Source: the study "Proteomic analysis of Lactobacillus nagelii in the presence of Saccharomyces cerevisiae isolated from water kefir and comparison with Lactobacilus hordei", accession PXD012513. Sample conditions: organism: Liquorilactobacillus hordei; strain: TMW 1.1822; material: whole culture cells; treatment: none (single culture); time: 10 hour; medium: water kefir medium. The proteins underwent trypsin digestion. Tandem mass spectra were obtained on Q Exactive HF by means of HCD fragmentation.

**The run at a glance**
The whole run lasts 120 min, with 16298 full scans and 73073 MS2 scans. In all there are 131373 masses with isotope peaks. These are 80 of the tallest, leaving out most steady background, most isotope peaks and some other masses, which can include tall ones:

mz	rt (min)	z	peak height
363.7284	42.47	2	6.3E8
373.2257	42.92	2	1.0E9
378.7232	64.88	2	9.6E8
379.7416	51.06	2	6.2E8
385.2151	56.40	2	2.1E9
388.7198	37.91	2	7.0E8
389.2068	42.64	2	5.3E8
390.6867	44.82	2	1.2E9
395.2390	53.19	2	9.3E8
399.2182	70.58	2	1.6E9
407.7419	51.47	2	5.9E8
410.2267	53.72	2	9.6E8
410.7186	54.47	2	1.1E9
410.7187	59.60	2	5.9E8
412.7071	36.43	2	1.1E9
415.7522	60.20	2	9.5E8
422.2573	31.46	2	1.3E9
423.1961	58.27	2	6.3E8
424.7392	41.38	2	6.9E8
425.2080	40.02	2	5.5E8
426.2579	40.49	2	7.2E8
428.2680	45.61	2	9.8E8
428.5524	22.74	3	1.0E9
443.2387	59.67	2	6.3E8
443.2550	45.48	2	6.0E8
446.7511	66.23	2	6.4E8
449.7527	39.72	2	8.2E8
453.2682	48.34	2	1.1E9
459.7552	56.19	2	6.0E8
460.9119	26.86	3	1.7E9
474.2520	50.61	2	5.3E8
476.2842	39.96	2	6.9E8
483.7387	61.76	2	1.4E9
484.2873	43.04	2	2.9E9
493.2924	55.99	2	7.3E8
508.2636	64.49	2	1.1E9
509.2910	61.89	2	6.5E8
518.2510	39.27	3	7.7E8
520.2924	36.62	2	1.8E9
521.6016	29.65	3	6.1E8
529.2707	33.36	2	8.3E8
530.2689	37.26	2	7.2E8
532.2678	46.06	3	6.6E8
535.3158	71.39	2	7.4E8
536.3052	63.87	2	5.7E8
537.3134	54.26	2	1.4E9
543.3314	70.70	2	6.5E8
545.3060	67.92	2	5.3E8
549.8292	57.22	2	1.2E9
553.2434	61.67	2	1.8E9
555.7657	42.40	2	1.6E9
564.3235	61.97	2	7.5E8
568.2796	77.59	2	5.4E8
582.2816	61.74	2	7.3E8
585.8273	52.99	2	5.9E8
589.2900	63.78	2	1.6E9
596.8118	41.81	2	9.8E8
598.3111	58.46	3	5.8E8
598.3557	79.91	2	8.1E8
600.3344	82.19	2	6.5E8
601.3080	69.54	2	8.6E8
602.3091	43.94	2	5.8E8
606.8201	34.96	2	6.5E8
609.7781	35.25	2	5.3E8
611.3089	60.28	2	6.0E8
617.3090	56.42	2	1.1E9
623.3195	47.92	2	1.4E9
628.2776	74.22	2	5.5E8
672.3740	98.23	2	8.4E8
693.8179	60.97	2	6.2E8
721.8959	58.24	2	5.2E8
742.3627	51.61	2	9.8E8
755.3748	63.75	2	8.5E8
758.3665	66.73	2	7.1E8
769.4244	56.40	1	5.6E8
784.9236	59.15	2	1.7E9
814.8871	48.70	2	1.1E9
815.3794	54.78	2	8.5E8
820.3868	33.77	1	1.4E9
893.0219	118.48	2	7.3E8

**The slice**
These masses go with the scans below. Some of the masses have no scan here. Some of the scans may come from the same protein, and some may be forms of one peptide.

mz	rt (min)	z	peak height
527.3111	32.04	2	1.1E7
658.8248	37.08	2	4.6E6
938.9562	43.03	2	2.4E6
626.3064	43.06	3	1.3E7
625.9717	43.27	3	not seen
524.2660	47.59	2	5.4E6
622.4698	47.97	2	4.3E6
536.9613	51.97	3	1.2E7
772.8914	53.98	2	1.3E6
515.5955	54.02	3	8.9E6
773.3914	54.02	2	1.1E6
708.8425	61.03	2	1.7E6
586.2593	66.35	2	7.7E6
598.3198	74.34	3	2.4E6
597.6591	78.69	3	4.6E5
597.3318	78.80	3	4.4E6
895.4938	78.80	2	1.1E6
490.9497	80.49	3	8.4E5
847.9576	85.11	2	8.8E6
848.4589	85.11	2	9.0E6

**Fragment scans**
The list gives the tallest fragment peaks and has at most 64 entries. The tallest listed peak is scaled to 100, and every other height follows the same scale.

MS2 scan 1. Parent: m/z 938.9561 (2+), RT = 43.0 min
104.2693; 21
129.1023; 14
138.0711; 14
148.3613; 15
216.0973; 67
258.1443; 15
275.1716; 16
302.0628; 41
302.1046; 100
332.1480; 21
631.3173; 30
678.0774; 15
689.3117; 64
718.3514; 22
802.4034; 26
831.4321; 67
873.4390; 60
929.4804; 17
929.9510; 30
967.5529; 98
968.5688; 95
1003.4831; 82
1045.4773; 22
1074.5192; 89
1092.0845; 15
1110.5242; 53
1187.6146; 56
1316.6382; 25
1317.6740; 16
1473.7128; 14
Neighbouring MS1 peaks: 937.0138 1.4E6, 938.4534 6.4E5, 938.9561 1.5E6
Possible sequences:
1. SQSEKELAGDLSGGNQQK picked at isotope +1 | confident, 99%
Source protein: Heme ABC transporter ATP-binding protein (BSQ49_11375, A0A3Q8CAG3, Liquorilactobacillus hordei)
Peak assignments: y1-H2O+ (129.1023), b2+ (216.0973), y2-NH3+ (258.1443), y2+ (275.1716), y6+ (631.3173), b6+ (689.3117), y7+ (718.3514), b7+ (802.4034), y8+ (831.4321), b8+ (873.4390), p-NH3++ (929.9510), y10+ (1003.4831), b10+ (1045.4773), y11+ (1074.5192), y12+ (1187.6146), y13+ (1316.6382)

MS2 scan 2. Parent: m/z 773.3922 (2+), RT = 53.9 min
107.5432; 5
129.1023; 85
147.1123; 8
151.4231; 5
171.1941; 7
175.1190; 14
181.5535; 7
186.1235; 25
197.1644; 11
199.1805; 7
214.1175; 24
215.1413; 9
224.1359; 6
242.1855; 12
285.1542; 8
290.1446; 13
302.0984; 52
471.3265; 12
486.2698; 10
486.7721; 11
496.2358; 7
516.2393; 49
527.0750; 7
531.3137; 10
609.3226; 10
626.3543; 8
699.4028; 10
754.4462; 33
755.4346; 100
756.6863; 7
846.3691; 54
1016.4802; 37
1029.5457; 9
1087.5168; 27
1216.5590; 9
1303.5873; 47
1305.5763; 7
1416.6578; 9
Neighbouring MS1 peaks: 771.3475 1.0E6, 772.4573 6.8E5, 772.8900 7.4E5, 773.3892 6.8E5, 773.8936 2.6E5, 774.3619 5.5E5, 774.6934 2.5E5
Possible sequences:
1. KISEAGIGC(+57.02)IPEDR picked at isotope +1 | confident, 99%
Source protein: Heme ABC transporter ATP-binding protein (BSQ49_11375, A0A3Q8CAG3, Liquorilactobacillus hordei)
Peak assignments: y1+ (175.1190), b2+ (242.1855), y2+ (290.1446), y4+ (516.2393), b7+ (699.4028), y7+ (846.3691), y9+ (1016.4802), b10+ (1029.5457), y10+ (1087.5168), y11+ (1216.5590), y12+ (1303.5873)

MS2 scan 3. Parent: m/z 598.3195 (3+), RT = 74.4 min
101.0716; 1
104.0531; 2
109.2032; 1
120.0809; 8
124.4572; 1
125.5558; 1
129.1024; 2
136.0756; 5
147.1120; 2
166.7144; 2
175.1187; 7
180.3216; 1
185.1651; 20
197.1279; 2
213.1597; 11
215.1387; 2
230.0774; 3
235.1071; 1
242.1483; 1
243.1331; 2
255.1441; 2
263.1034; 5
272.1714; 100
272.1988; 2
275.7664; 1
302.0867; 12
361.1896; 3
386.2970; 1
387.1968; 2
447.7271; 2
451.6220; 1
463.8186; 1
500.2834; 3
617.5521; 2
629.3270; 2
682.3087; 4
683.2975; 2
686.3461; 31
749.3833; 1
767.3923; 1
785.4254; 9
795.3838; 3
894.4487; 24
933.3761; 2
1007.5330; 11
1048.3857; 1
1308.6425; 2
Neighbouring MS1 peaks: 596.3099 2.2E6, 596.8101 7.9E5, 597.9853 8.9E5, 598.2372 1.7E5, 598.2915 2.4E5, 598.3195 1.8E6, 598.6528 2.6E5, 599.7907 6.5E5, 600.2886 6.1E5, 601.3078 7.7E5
Possible sequences:
1. IVVMHEGQIVGEIDPR picked at isotope +1 | confident, 99%
Source protein: Heme ABC transporter ATP-binding protein (BSQ49_11375, A0A3Q8CAG3, Liquorilactobacillus hordei)
Peak assignments: Imm-Q (101.0716), Imm-M (104.0531), y1+ (175.1187), a2+ (185.1651), b2+ (213.1597), int(EI-CO) (215.1387), int(QI) (242.1483), int(EI) (243.1331), y2-NH3+ (255.1441), y2+ (272.1714), y3+ (387.1968), b8++ (447.7271), y4+ (500.2834), y5+ (629.3270), y6+ (686.3461), b8+ (894.4487), b9+ (1007.5330)

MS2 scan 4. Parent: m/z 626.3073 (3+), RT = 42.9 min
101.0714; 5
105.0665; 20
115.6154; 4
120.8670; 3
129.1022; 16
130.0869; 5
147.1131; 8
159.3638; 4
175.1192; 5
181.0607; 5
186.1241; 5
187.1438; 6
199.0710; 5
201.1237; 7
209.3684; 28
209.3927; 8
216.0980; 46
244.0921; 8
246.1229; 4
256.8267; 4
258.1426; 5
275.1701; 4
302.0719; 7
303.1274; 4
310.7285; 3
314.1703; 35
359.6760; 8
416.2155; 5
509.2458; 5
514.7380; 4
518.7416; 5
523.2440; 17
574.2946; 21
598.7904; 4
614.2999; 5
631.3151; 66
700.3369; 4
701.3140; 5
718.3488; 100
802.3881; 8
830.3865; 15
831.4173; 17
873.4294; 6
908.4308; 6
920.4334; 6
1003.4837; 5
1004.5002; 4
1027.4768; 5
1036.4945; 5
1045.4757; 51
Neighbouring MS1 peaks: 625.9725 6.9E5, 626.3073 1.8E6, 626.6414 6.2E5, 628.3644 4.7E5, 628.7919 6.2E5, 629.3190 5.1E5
Possible sequences:
1. SQSEKELAGDLSGGNQQK picked at isotope +1 | confident, 99%
Source protein: Heme ABC transporter ATP-binding protein (BSQ49_11375, A0A3Q8CAG3, Liquorilactobacillus hordei)
Peak assignments: Imm-Q (101.0714), y1-H2O+ (129.1022), y1-NH3+ (130.0869), y1+ (147.1131), b2-NH3+ (199.0710), int(LS) (201.1237), b2+ (216.0980), int(AGD) (244.0921), y2-NH3+ (258.1426), y2+ (275.1701), b3+ (303.1274), int(ELA) (314.1703), y7++ (359.6760), y8++ (416.2155), b10-NH3++ (514.7380), b10++ (523.2440), y5+ (574.2946), y6-NH3+ (614.2999), y6+ (631.3151), y7-H2O+ (700.3369), y7-NH3+ (701.3140), y7+ (718.3488), b7+ (802.3881), y8+ (831.4173), b8+ (873.4294), y10+ (1003.4837), b10-H2O+ (1027.4768), b10+ (1045.4757)

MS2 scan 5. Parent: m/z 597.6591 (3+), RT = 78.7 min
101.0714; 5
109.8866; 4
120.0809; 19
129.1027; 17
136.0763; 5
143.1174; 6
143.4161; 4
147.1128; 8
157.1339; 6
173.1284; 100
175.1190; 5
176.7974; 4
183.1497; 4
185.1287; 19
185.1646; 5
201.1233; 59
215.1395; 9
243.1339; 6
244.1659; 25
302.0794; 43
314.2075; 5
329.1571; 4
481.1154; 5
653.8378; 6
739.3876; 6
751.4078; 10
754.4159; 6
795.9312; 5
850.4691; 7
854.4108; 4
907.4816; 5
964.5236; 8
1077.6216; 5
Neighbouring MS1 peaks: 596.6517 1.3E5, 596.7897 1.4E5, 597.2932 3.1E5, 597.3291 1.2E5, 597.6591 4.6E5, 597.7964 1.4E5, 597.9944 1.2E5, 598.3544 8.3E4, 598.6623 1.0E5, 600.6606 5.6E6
Possible sequences:
1. TVLAVN(+0.98)DLNVEAHGLPK | probable, 85%
2. TVLAVNDLN(+0.98)VEAHGLPK | unlikely, 5%
Source protein: Heme ABC transporter ATP-binding protein (BSQ49_11375, A0A3Q8CAG3, Liquorilactobacillus hordei)
Peak assignments (first sequence): y1-H2O+ (129.1027), y1+ (147.1128), int(LA-CO) (157.1339), a2+ (173.1284), int(LA) (185.1287), b2+ (201.1233), y2+ (244.1659), b3+ (314.2075), y14++ (739.3876), y7+ (751.4078), y15++ (795.9312), y8+ (850.4691), y9+ (964.5236)

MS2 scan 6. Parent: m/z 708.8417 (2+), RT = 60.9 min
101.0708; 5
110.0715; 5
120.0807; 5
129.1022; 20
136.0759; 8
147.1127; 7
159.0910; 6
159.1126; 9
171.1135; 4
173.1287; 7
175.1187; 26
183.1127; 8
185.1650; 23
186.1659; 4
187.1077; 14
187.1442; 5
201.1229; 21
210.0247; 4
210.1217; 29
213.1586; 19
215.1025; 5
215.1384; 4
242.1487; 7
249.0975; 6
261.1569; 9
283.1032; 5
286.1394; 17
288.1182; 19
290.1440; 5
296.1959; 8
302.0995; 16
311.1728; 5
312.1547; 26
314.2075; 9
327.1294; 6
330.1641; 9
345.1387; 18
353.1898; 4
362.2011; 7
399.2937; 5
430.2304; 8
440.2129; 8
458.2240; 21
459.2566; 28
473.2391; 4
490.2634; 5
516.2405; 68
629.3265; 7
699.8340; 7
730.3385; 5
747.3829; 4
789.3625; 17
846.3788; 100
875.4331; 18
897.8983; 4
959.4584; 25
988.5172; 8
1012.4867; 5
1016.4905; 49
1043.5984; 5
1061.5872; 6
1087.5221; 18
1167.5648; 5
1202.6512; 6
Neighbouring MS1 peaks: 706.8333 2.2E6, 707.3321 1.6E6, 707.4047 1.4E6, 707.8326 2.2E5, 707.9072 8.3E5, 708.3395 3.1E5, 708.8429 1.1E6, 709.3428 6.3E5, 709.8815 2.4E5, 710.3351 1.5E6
Possible sequences:
1. ISEAGIGC(+57.02)IPEDR | confident, 99%
Source protein: Heme ABC transporter ATP-binding protein (BSQ49_11375, A0A3Q8CAG3, Liquorilactobacillus hordei)
Peak assignments: int(GI) (171.1135), a2+ (173.1287), y1+ (175.1187), b2-H2O+ (183.1127), b2+ (201.1229), int(AGI) (242.1487), int(SEA) (288.1182), y2+ (290.1440), b3-H2O+ (312.1547), b3+ (330.1641), int(SEAG) (345.1387), a5+ (430.2304), b5-H2O+ (440.2129), b5+ (458.2240), y4+ (516.2405), y5+ (629.3265), p-H2O++ (699.8340), y6+ (789.3625), y7+ (846.3788), y8+ (959.4584), y9+ (1016.4905), y10+ (1087.5221)

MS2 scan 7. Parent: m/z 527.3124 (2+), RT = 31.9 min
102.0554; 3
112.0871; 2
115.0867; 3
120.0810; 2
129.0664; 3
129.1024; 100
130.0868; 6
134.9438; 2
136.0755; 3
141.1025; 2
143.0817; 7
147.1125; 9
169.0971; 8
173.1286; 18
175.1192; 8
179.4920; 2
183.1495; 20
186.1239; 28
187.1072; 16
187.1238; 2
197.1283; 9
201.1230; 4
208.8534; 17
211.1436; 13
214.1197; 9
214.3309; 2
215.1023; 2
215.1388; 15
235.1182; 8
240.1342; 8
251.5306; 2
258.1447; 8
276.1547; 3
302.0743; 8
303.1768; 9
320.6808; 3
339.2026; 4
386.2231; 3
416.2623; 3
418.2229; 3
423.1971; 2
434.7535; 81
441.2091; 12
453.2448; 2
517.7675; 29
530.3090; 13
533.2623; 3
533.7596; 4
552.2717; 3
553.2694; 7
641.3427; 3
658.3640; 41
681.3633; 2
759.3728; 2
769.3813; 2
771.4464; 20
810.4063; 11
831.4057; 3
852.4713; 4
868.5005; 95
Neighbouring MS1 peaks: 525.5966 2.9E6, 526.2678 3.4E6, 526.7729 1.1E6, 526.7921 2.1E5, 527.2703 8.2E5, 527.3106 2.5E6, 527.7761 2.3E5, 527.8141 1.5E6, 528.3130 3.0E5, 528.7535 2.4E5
Possible sequences:
1. GKPLQNLGAR | confident, 99%
Source protein: Heme ABC transporter ATP-binding protein (BSQ49_11375, A0A3Q8CAG3, Liquorilactobacillus hordei)
Peak assignments: Imm-R-NH3 (112.0871), int(GA) (129.0664), b2-NH3+ (169.0971), y1+ (175.1192), int(PL-CO) (183.1495), b2+ (186.1239), int(PL) (211.1436), y3+ (303.1768), int(PLQ) (339.2026), y7++ (386.2231), y4+ (416.2623), y8++ (434.7535), int(PLQN) (453.2448), y5+ (530.3090), y6-NH3+ (641.3427), y6+ (658.3640), y7+ (771.4464), y8+ (868.5005)

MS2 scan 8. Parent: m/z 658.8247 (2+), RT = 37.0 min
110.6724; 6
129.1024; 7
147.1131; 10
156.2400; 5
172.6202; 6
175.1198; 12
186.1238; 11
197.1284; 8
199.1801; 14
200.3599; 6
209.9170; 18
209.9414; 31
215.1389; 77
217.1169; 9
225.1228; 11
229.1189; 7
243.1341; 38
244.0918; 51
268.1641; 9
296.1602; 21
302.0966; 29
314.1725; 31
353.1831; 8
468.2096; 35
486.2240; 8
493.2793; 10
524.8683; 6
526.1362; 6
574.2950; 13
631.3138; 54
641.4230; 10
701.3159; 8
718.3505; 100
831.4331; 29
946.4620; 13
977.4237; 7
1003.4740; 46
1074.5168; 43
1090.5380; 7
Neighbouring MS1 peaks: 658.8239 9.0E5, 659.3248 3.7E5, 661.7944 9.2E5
Possible sequences:
1. ELAGDLSGGNQQK | confident, 99%
Source protein: Heme ABC transporter ATP-binding protein (BSQ49_11375, A0A3Q8CAG3, Liquorilactobacillus hordei)
Peak assignments: y1-H2O+ (129.1024), y1+ (147.1131), a2+ (215.1389), b2-H2O+ (225.1228), int(DL) (229.1189), b2+ (243.1341), int(AGD) (244.0918), b3-H2O+ (296.1602), b3+ (314.1725), b4-H2O+ (353.1831), b5-H2O+ (468.2096), b5+ (486.2240), y5+ (574.2950), y6+ (631.3138), y7-NH3+ (701.3159), y7+ (718.3505), y8+ (831.4331), y9+ (946.4620), y10+ (1003.4740), y11+ (1074.5168)

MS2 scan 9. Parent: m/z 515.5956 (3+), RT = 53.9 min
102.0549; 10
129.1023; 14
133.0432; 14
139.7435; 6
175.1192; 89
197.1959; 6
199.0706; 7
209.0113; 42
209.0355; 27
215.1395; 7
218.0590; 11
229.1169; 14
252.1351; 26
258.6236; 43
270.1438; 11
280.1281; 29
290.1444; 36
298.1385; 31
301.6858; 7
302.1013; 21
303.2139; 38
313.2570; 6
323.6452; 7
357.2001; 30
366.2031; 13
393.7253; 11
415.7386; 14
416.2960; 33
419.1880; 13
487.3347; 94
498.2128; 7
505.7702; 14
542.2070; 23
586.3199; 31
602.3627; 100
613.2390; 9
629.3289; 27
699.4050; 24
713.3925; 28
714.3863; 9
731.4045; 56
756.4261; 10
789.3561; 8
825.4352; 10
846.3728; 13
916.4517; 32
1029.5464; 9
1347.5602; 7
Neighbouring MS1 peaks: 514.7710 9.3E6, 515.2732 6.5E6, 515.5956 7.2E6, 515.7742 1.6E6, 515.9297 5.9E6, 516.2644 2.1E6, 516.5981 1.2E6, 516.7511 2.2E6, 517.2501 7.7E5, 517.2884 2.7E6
Relative to scan 6, the neutral mass is about 128.10 Da heavier. Shared peaks include that scan's y1+, y2+, y5+, y6+ and y7+. Shifted by that mass: that scan's b5+ to 586.3199 (b6+ here).
Possible sequences:
1. KISEAGIGC(+57.02)IPEDR | confident, 99%
Source protein: Heme ABC transporter ATP-binding protein (BSQ49_11375, A0A3Q8CAG3, Liquorilactobacillus hordei)
Peak assignments: Imm-E (102.0549), Imm-C(cam) (133.0432), y1+ (175.1192), y4++ (258.6236), y2+ (290.1444), y3+ (419.1880), b6+ (586.3199), y5+ (629.3289), b7+ (699.4050), b8+ (756.4261), y6+ (789.3561), y7+ (846.3728), b9+ (916.4517), b10+ (1029.5464)

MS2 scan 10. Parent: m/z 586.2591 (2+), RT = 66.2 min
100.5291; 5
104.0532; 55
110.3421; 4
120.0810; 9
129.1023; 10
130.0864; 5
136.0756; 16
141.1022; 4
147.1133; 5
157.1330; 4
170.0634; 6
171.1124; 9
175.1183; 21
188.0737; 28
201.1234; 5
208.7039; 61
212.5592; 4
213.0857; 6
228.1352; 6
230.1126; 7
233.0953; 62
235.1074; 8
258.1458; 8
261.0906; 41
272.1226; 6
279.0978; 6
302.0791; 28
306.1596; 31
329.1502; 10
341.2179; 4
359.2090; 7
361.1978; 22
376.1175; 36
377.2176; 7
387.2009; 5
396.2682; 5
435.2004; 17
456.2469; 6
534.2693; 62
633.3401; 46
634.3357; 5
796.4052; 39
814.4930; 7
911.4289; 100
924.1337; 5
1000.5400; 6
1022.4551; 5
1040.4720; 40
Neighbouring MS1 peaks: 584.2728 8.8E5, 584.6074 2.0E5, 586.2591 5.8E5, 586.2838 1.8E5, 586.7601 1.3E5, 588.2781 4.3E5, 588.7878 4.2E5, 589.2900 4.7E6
Possible sequences:
1. MEDYVVEMR | confident, 99%
Source protein: Heme ABC transporter ATP-binding protein (BSQ49_11375, A0A3Q8CAG3, Liquorilactobacillus hordei)
Peak assignments: Imm-M (104.0532), Imm-Y (136.0756), y1+ (175.1183), a2+ (233.0953), b2+ (261.0906), int(DY) (279.0978), y2+ (306.1596), b3+ (376.1175), y3+ (435.2004), y4+ (534.2693), y5+ (633.3401), y6+ (796.4052), y7+ (911.4289), y8-H2O+ (1022.4551), y8+ (1040.4720)

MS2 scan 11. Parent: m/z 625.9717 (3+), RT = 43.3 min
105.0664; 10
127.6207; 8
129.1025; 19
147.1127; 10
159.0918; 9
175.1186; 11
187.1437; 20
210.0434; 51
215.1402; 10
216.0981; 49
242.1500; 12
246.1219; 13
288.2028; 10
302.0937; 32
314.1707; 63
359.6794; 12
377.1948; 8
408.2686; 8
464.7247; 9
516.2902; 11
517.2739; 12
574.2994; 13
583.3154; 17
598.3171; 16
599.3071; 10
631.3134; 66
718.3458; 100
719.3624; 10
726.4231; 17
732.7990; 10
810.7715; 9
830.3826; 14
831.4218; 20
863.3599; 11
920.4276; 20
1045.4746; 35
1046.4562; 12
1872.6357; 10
Against scan 8, the neutral mass is about 559.26 Da heavier. The peaks in common include that scan's y1+, y5+, y6+, y7+ and y8+. Moved by the same mass: scan 8's b5+ to 1045.4746 (b10+ here).
Possible sequences:
1. SQSEKELAGDLSGGNQQK | probable, 90%
Source protein: Heme ABC transporter ATP-binding protein (BSQ49_11375, A0A3Q8CAG3, Liquorilactobacillus hordei)
Peak assignments: y1-H2O+ (129.1025), y1+ (147.1127), b2+ (216.0981), int(LAG) (242.1500), int(ELA) (314.1707), y7++ (359.6794), y9-H2O++ (464.7247), y4+ (517.2739), y5+ (574.2994), y6+ (631.3134), y7+ (718.3458), y8+ (831.4218), b10+ (1045.4746)

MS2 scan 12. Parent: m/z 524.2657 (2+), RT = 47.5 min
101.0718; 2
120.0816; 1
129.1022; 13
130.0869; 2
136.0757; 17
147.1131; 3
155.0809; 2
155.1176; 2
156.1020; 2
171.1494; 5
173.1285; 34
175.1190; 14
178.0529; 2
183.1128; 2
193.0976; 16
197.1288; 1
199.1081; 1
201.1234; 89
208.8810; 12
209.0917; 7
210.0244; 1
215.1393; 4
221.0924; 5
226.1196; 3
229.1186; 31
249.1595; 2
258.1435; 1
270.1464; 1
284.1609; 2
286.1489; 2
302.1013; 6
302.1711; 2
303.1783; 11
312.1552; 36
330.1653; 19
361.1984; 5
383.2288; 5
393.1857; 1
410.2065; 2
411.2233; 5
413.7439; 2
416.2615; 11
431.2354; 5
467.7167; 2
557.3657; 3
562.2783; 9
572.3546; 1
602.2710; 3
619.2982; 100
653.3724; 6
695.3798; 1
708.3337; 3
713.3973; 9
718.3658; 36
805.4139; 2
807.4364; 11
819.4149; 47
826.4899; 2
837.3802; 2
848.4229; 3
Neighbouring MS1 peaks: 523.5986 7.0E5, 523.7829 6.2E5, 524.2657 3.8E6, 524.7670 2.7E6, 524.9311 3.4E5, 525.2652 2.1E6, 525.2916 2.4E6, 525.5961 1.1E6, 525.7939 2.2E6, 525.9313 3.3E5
Possible sequences:
1. DITVGMQQR | confident, 99%
Source protein: Heme ABC transporter ATP-binding protein (BSQ49_11375, A0A3Q8CAG3, Liquorilactobacillus hordei)
Peak assignments: Imm-Q (101.0718), y1+ (175.1190), int(IT-H2O) (197.1288), a2+ (201.1234), int(IT) (215.1393), b2+ (229.1186), int(TVG) (258.1435), y2-NH3+ (286.1489), a3+ (302.1711), y2+ (303.1783), b3-H2O+ (312.1552), b3+ (330.1653), y7++ (410.2065), b4-H2O+ (411.2233), y3+ (431.2354), y4+ (562.2783), y5-NH3+ (602.2710), y5+ (619.2982), y6+ (718.3658), y7+ (819.4149)

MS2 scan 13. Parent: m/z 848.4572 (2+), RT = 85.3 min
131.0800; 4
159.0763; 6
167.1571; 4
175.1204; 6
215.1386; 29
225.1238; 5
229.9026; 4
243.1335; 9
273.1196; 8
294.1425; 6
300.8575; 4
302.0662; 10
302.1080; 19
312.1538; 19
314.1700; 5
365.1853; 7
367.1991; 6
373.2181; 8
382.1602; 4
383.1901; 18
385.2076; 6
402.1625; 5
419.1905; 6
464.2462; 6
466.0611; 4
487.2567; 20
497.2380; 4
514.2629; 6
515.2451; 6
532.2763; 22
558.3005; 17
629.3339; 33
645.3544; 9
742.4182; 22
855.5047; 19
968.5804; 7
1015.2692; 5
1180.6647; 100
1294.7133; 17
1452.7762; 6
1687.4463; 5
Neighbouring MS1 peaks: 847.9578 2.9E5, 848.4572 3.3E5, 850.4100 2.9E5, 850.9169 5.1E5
Possible sequences:
1. EISANPDLLIAANPTR picked at isotope +1 | confident, 99%
Source protein: Heme ABC transporter ATP-binding protein (BSQ49_11375, A0A3Q8CAG3, Liquorilactobacillus hordei)
Peak assignments: int(SA-CO) (131.0800), int(SA) (159.0763), y1+ (175.1204), a2+ (215.1386), b2-H2O+ (225.1238), b2+ (243.1335), int(SAN) (273.1196), b3-H2O+ (312.1538), y3+ (373.2181), b4-H2O+ (383.1901), y4+ (487.2567), b5-H2O+ (497.2380), b5+ (515.2451), y5+ (558.3005), y6+ (629.3339), y7+ (742.4182), y8+ (855.5047), y9+ (968.5804), y11+ (1180.6647), y12+ (1294.7133), y14+ (1452.7762)

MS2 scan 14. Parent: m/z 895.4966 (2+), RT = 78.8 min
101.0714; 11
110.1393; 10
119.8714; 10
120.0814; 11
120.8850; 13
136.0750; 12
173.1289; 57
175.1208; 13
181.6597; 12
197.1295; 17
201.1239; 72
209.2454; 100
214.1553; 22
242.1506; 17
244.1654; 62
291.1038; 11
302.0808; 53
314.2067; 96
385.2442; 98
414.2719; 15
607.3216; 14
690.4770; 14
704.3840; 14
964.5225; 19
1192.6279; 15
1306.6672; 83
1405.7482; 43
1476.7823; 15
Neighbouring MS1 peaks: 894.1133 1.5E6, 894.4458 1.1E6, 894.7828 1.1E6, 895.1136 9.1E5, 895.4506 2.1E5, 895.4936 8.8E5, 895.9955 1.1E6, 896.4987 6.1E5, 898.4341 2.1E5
Relative to scan 5, this peptide measures about 0.98 Da lighter. Shared peaks include scan 5's b2+, b3+, y2+ and y9+.
Possible sequences:
1. TVLAVNDLNVEAHGLPK | confident, 99%
Source protein: Heme ABC transporter ATP-binding protein (BSQ49_11375, A0A3Q8CAG3, Liquorilactobacillus hordei)
Peak assignments: a2+ (173.1289), b2+ (201.1239), y2+ (244.1654), b3+ (314.2067), b4+ (385.2442), y4+ (414.2719), y9+ (964.5225), y11+ (1192.6279), y12+ (1306.6672), y13+ (1405.7482), y14+ (1476.7823)

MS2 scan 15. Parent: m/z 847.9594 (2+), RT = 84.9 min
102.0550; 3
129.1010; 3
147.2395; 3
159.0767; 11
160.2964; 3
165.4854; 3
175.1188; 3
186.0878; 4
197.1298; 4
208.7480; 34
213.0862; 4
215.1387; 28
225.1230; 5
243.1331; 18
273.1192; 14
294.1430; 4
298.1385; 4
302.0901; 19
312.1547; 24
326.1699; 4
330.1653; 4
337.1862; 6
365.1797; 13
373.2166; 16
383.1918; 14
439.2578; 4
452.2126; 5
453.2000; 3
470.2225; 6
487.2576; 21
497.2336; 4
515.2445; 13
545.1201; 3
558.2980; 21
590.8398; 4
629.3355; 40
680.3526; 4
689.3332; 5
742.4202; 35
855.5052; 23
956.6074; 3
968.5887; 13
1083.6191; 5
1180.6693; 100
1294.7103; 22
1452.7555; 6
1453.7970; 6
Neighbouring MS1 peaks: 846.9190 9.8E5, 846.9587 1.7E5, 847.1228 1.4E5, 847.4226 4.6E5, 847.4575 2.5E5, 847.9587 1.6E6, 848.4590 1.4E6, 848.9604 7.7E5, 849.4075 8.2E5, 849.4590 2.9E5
Possible sequences:
1. EISANPDLLIAANPTR | confident, 99%
Source protein: Heme ABC transporter ATP-binding protein (BSQ49_11375, A0A3Q8CAG3, Liquorilactobacillus hordei)
Peak assignments: a1+ (102.0550), int(SA) (159.0767), y1+ (175.1188), int(AN) (186.0878), int(PD) (213.0862), a2+ (215.1387), b2-H2O+ (225.1230), b2+ (243.1331), int(SAN) (273.1192), b3-H2O+ (312.1547), int(PDL) (326.1699), b3+ (330.1653), y3+ (373.2166), b4-H2O+ (383.1918), int(PDLL) (439.2578), y4+ (487.2576), b5-H2O+ (497.2336), b5+ (515.2445), y5+ (558.2980), y11++ (590.8398), y6+ (629.3355), y7+ (742.4202), y8+ (855.5052), y9+ (968.5887), y10+ (1083.6191), y11+ (1180.6693), y12+ (1294.7103)

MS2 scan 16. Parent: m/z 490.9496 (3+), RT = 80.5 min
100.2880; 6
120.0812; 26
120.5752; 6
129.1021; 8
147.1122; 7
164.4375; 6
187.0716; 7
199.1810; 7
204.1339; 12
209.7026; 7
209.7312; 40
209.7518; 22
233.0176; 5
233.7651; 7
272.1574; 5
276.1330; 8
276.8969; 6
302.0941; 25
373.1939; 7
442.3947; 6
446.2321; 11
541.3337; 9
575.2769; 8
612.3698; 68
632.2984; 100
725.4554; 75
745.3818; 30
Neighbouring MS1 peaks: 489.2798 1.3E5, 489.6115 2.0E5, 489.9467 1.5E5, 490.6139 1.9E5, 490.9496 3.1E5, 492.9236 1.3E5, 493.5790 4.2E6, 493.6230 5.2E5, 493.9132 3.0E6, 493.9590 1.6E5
Possible sequences:
1. KGEILALLGENGAGK picked at isotope +1 | confident, 99%
Source protein: Heme ABC transporter ATP-binding protein (BSQ49_11375, A0A3Q8CAG3, Liquorilactobacillus hordei)
Peak assignments: y1-H2O+ (129.1021), y1+ (147.1122), int(GE) (187.0716), y2+ (204.1339), y8++ (373.1939), y5+ (446.2321), b5+ (541.3337), y6+ (575.2769), b6+ (612.3698), y7+ (632.2984), b7+ (725.4554), y8+ (745.3818)

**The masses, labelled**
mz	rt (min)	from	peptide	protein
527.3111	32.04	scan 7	GKPLQNLGAR	Heme ABC transporter ATP-binding protein (A0A3Q8CAG3)
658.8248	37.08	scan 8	ELAGDLSGGNQQK	Heme ABC transporter ATP-binding protein (A0A3Q8CAG3)
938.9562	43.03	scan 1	SQSEKELAGDLSGGNQQK picked at isotope +1	Heme ABC transporter ATP-binding protein (A0A3Q8CAG3)
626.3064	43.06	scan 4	SQSEKELAGDLSGGNQQK picked at isotope +1	Heme ABC transporter ATP-binding protein (A0A3Q8CAG3)
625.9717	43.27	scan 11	SQSEKELAGDLSGGNQQK	Heme ABC transporter ATP-binding protein (A0A3Q8CAG3)
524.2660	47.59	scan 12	DITVGMQQR	Heme ABC transporter ATP-binding protein (A0A3Q8CAG3)
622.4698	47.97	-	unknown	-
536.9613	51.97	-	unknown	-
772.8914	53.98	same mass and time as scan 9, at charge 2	KISEAGIGC(+57.02)IPEDR	Heme ABC transporter ATP-binding protein (A0A3Q8CAG3)
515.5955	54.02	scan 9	KISEAGIGC(+57.02)IPEDR	Heme ABC transporter ATP-binding protein (A0A3Q8CAG3)
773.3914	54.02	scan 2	KISEAGIGC(+57.02)IPEDR picked at isotope +1	Heme ABC transporter ATP-binding protein (A0A3Q8CAG3)
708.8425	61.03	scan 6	ISEAGIGC(+57.02)IPEDR	Heme ABC transporter ATP-binding protein (A0A3Q8CAG3)
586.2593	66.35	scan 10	MEDYVVEMR	Heme ABC transporter ATP-binding protein (A0A3Q8CAG3)
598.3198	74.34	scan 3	IVVMHEGQIVGEIDPR picked at isotope +1	Heme ABC transporter ATP-binding protein (A0A3Q8CAG3)
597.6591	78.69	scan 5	TVLAVN(+0.98)DLNVEAHGLPK	Heme ABC transporter ATP-binding protein (A0A3Q8CAG3)
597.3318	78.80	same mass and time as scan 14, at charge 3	TVLAVNDLNVEAHGLPK	Heme ABC transporter ATP-binding protein (A0A3Q8CAG3)
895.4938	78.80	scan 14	TVLAVNDLNVEAHGLPK	Heme ABC transporter ATP-binding protein (A0A3Q8CAG3)
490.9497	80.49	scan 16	KGEILALLGENGAGK picked at isotope +1	Heme ABC transporter ATP-binding protein (A0A3Q8CAG3)
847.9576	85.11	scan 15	EISANPDLLIAANPTR	Heme ABC transporter ATP-binding protein (A0A3Q8CAG3)
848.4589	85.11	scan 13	EISANPDLLIAANPTR picked at isotope +1	Heme ABC transporter ATP-binding protein (A0A3Q8CAG3)

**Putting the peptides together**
- Scans 1, 2, 3, 4, 5, 6, 7, 8, 9, 10, 11, 12, 13, 14, 15 and 16: 11 peptides of Heme ABC transporter ATP-binding protein (BSQ49_11375, A0A3Q8CAG3, Liquorilactobacillus hordei). These scans cover residues 1-9, 30-44, 141-149, 256-272, 318-341, 392-409, 415-430 and 471-486 of its 507 residues.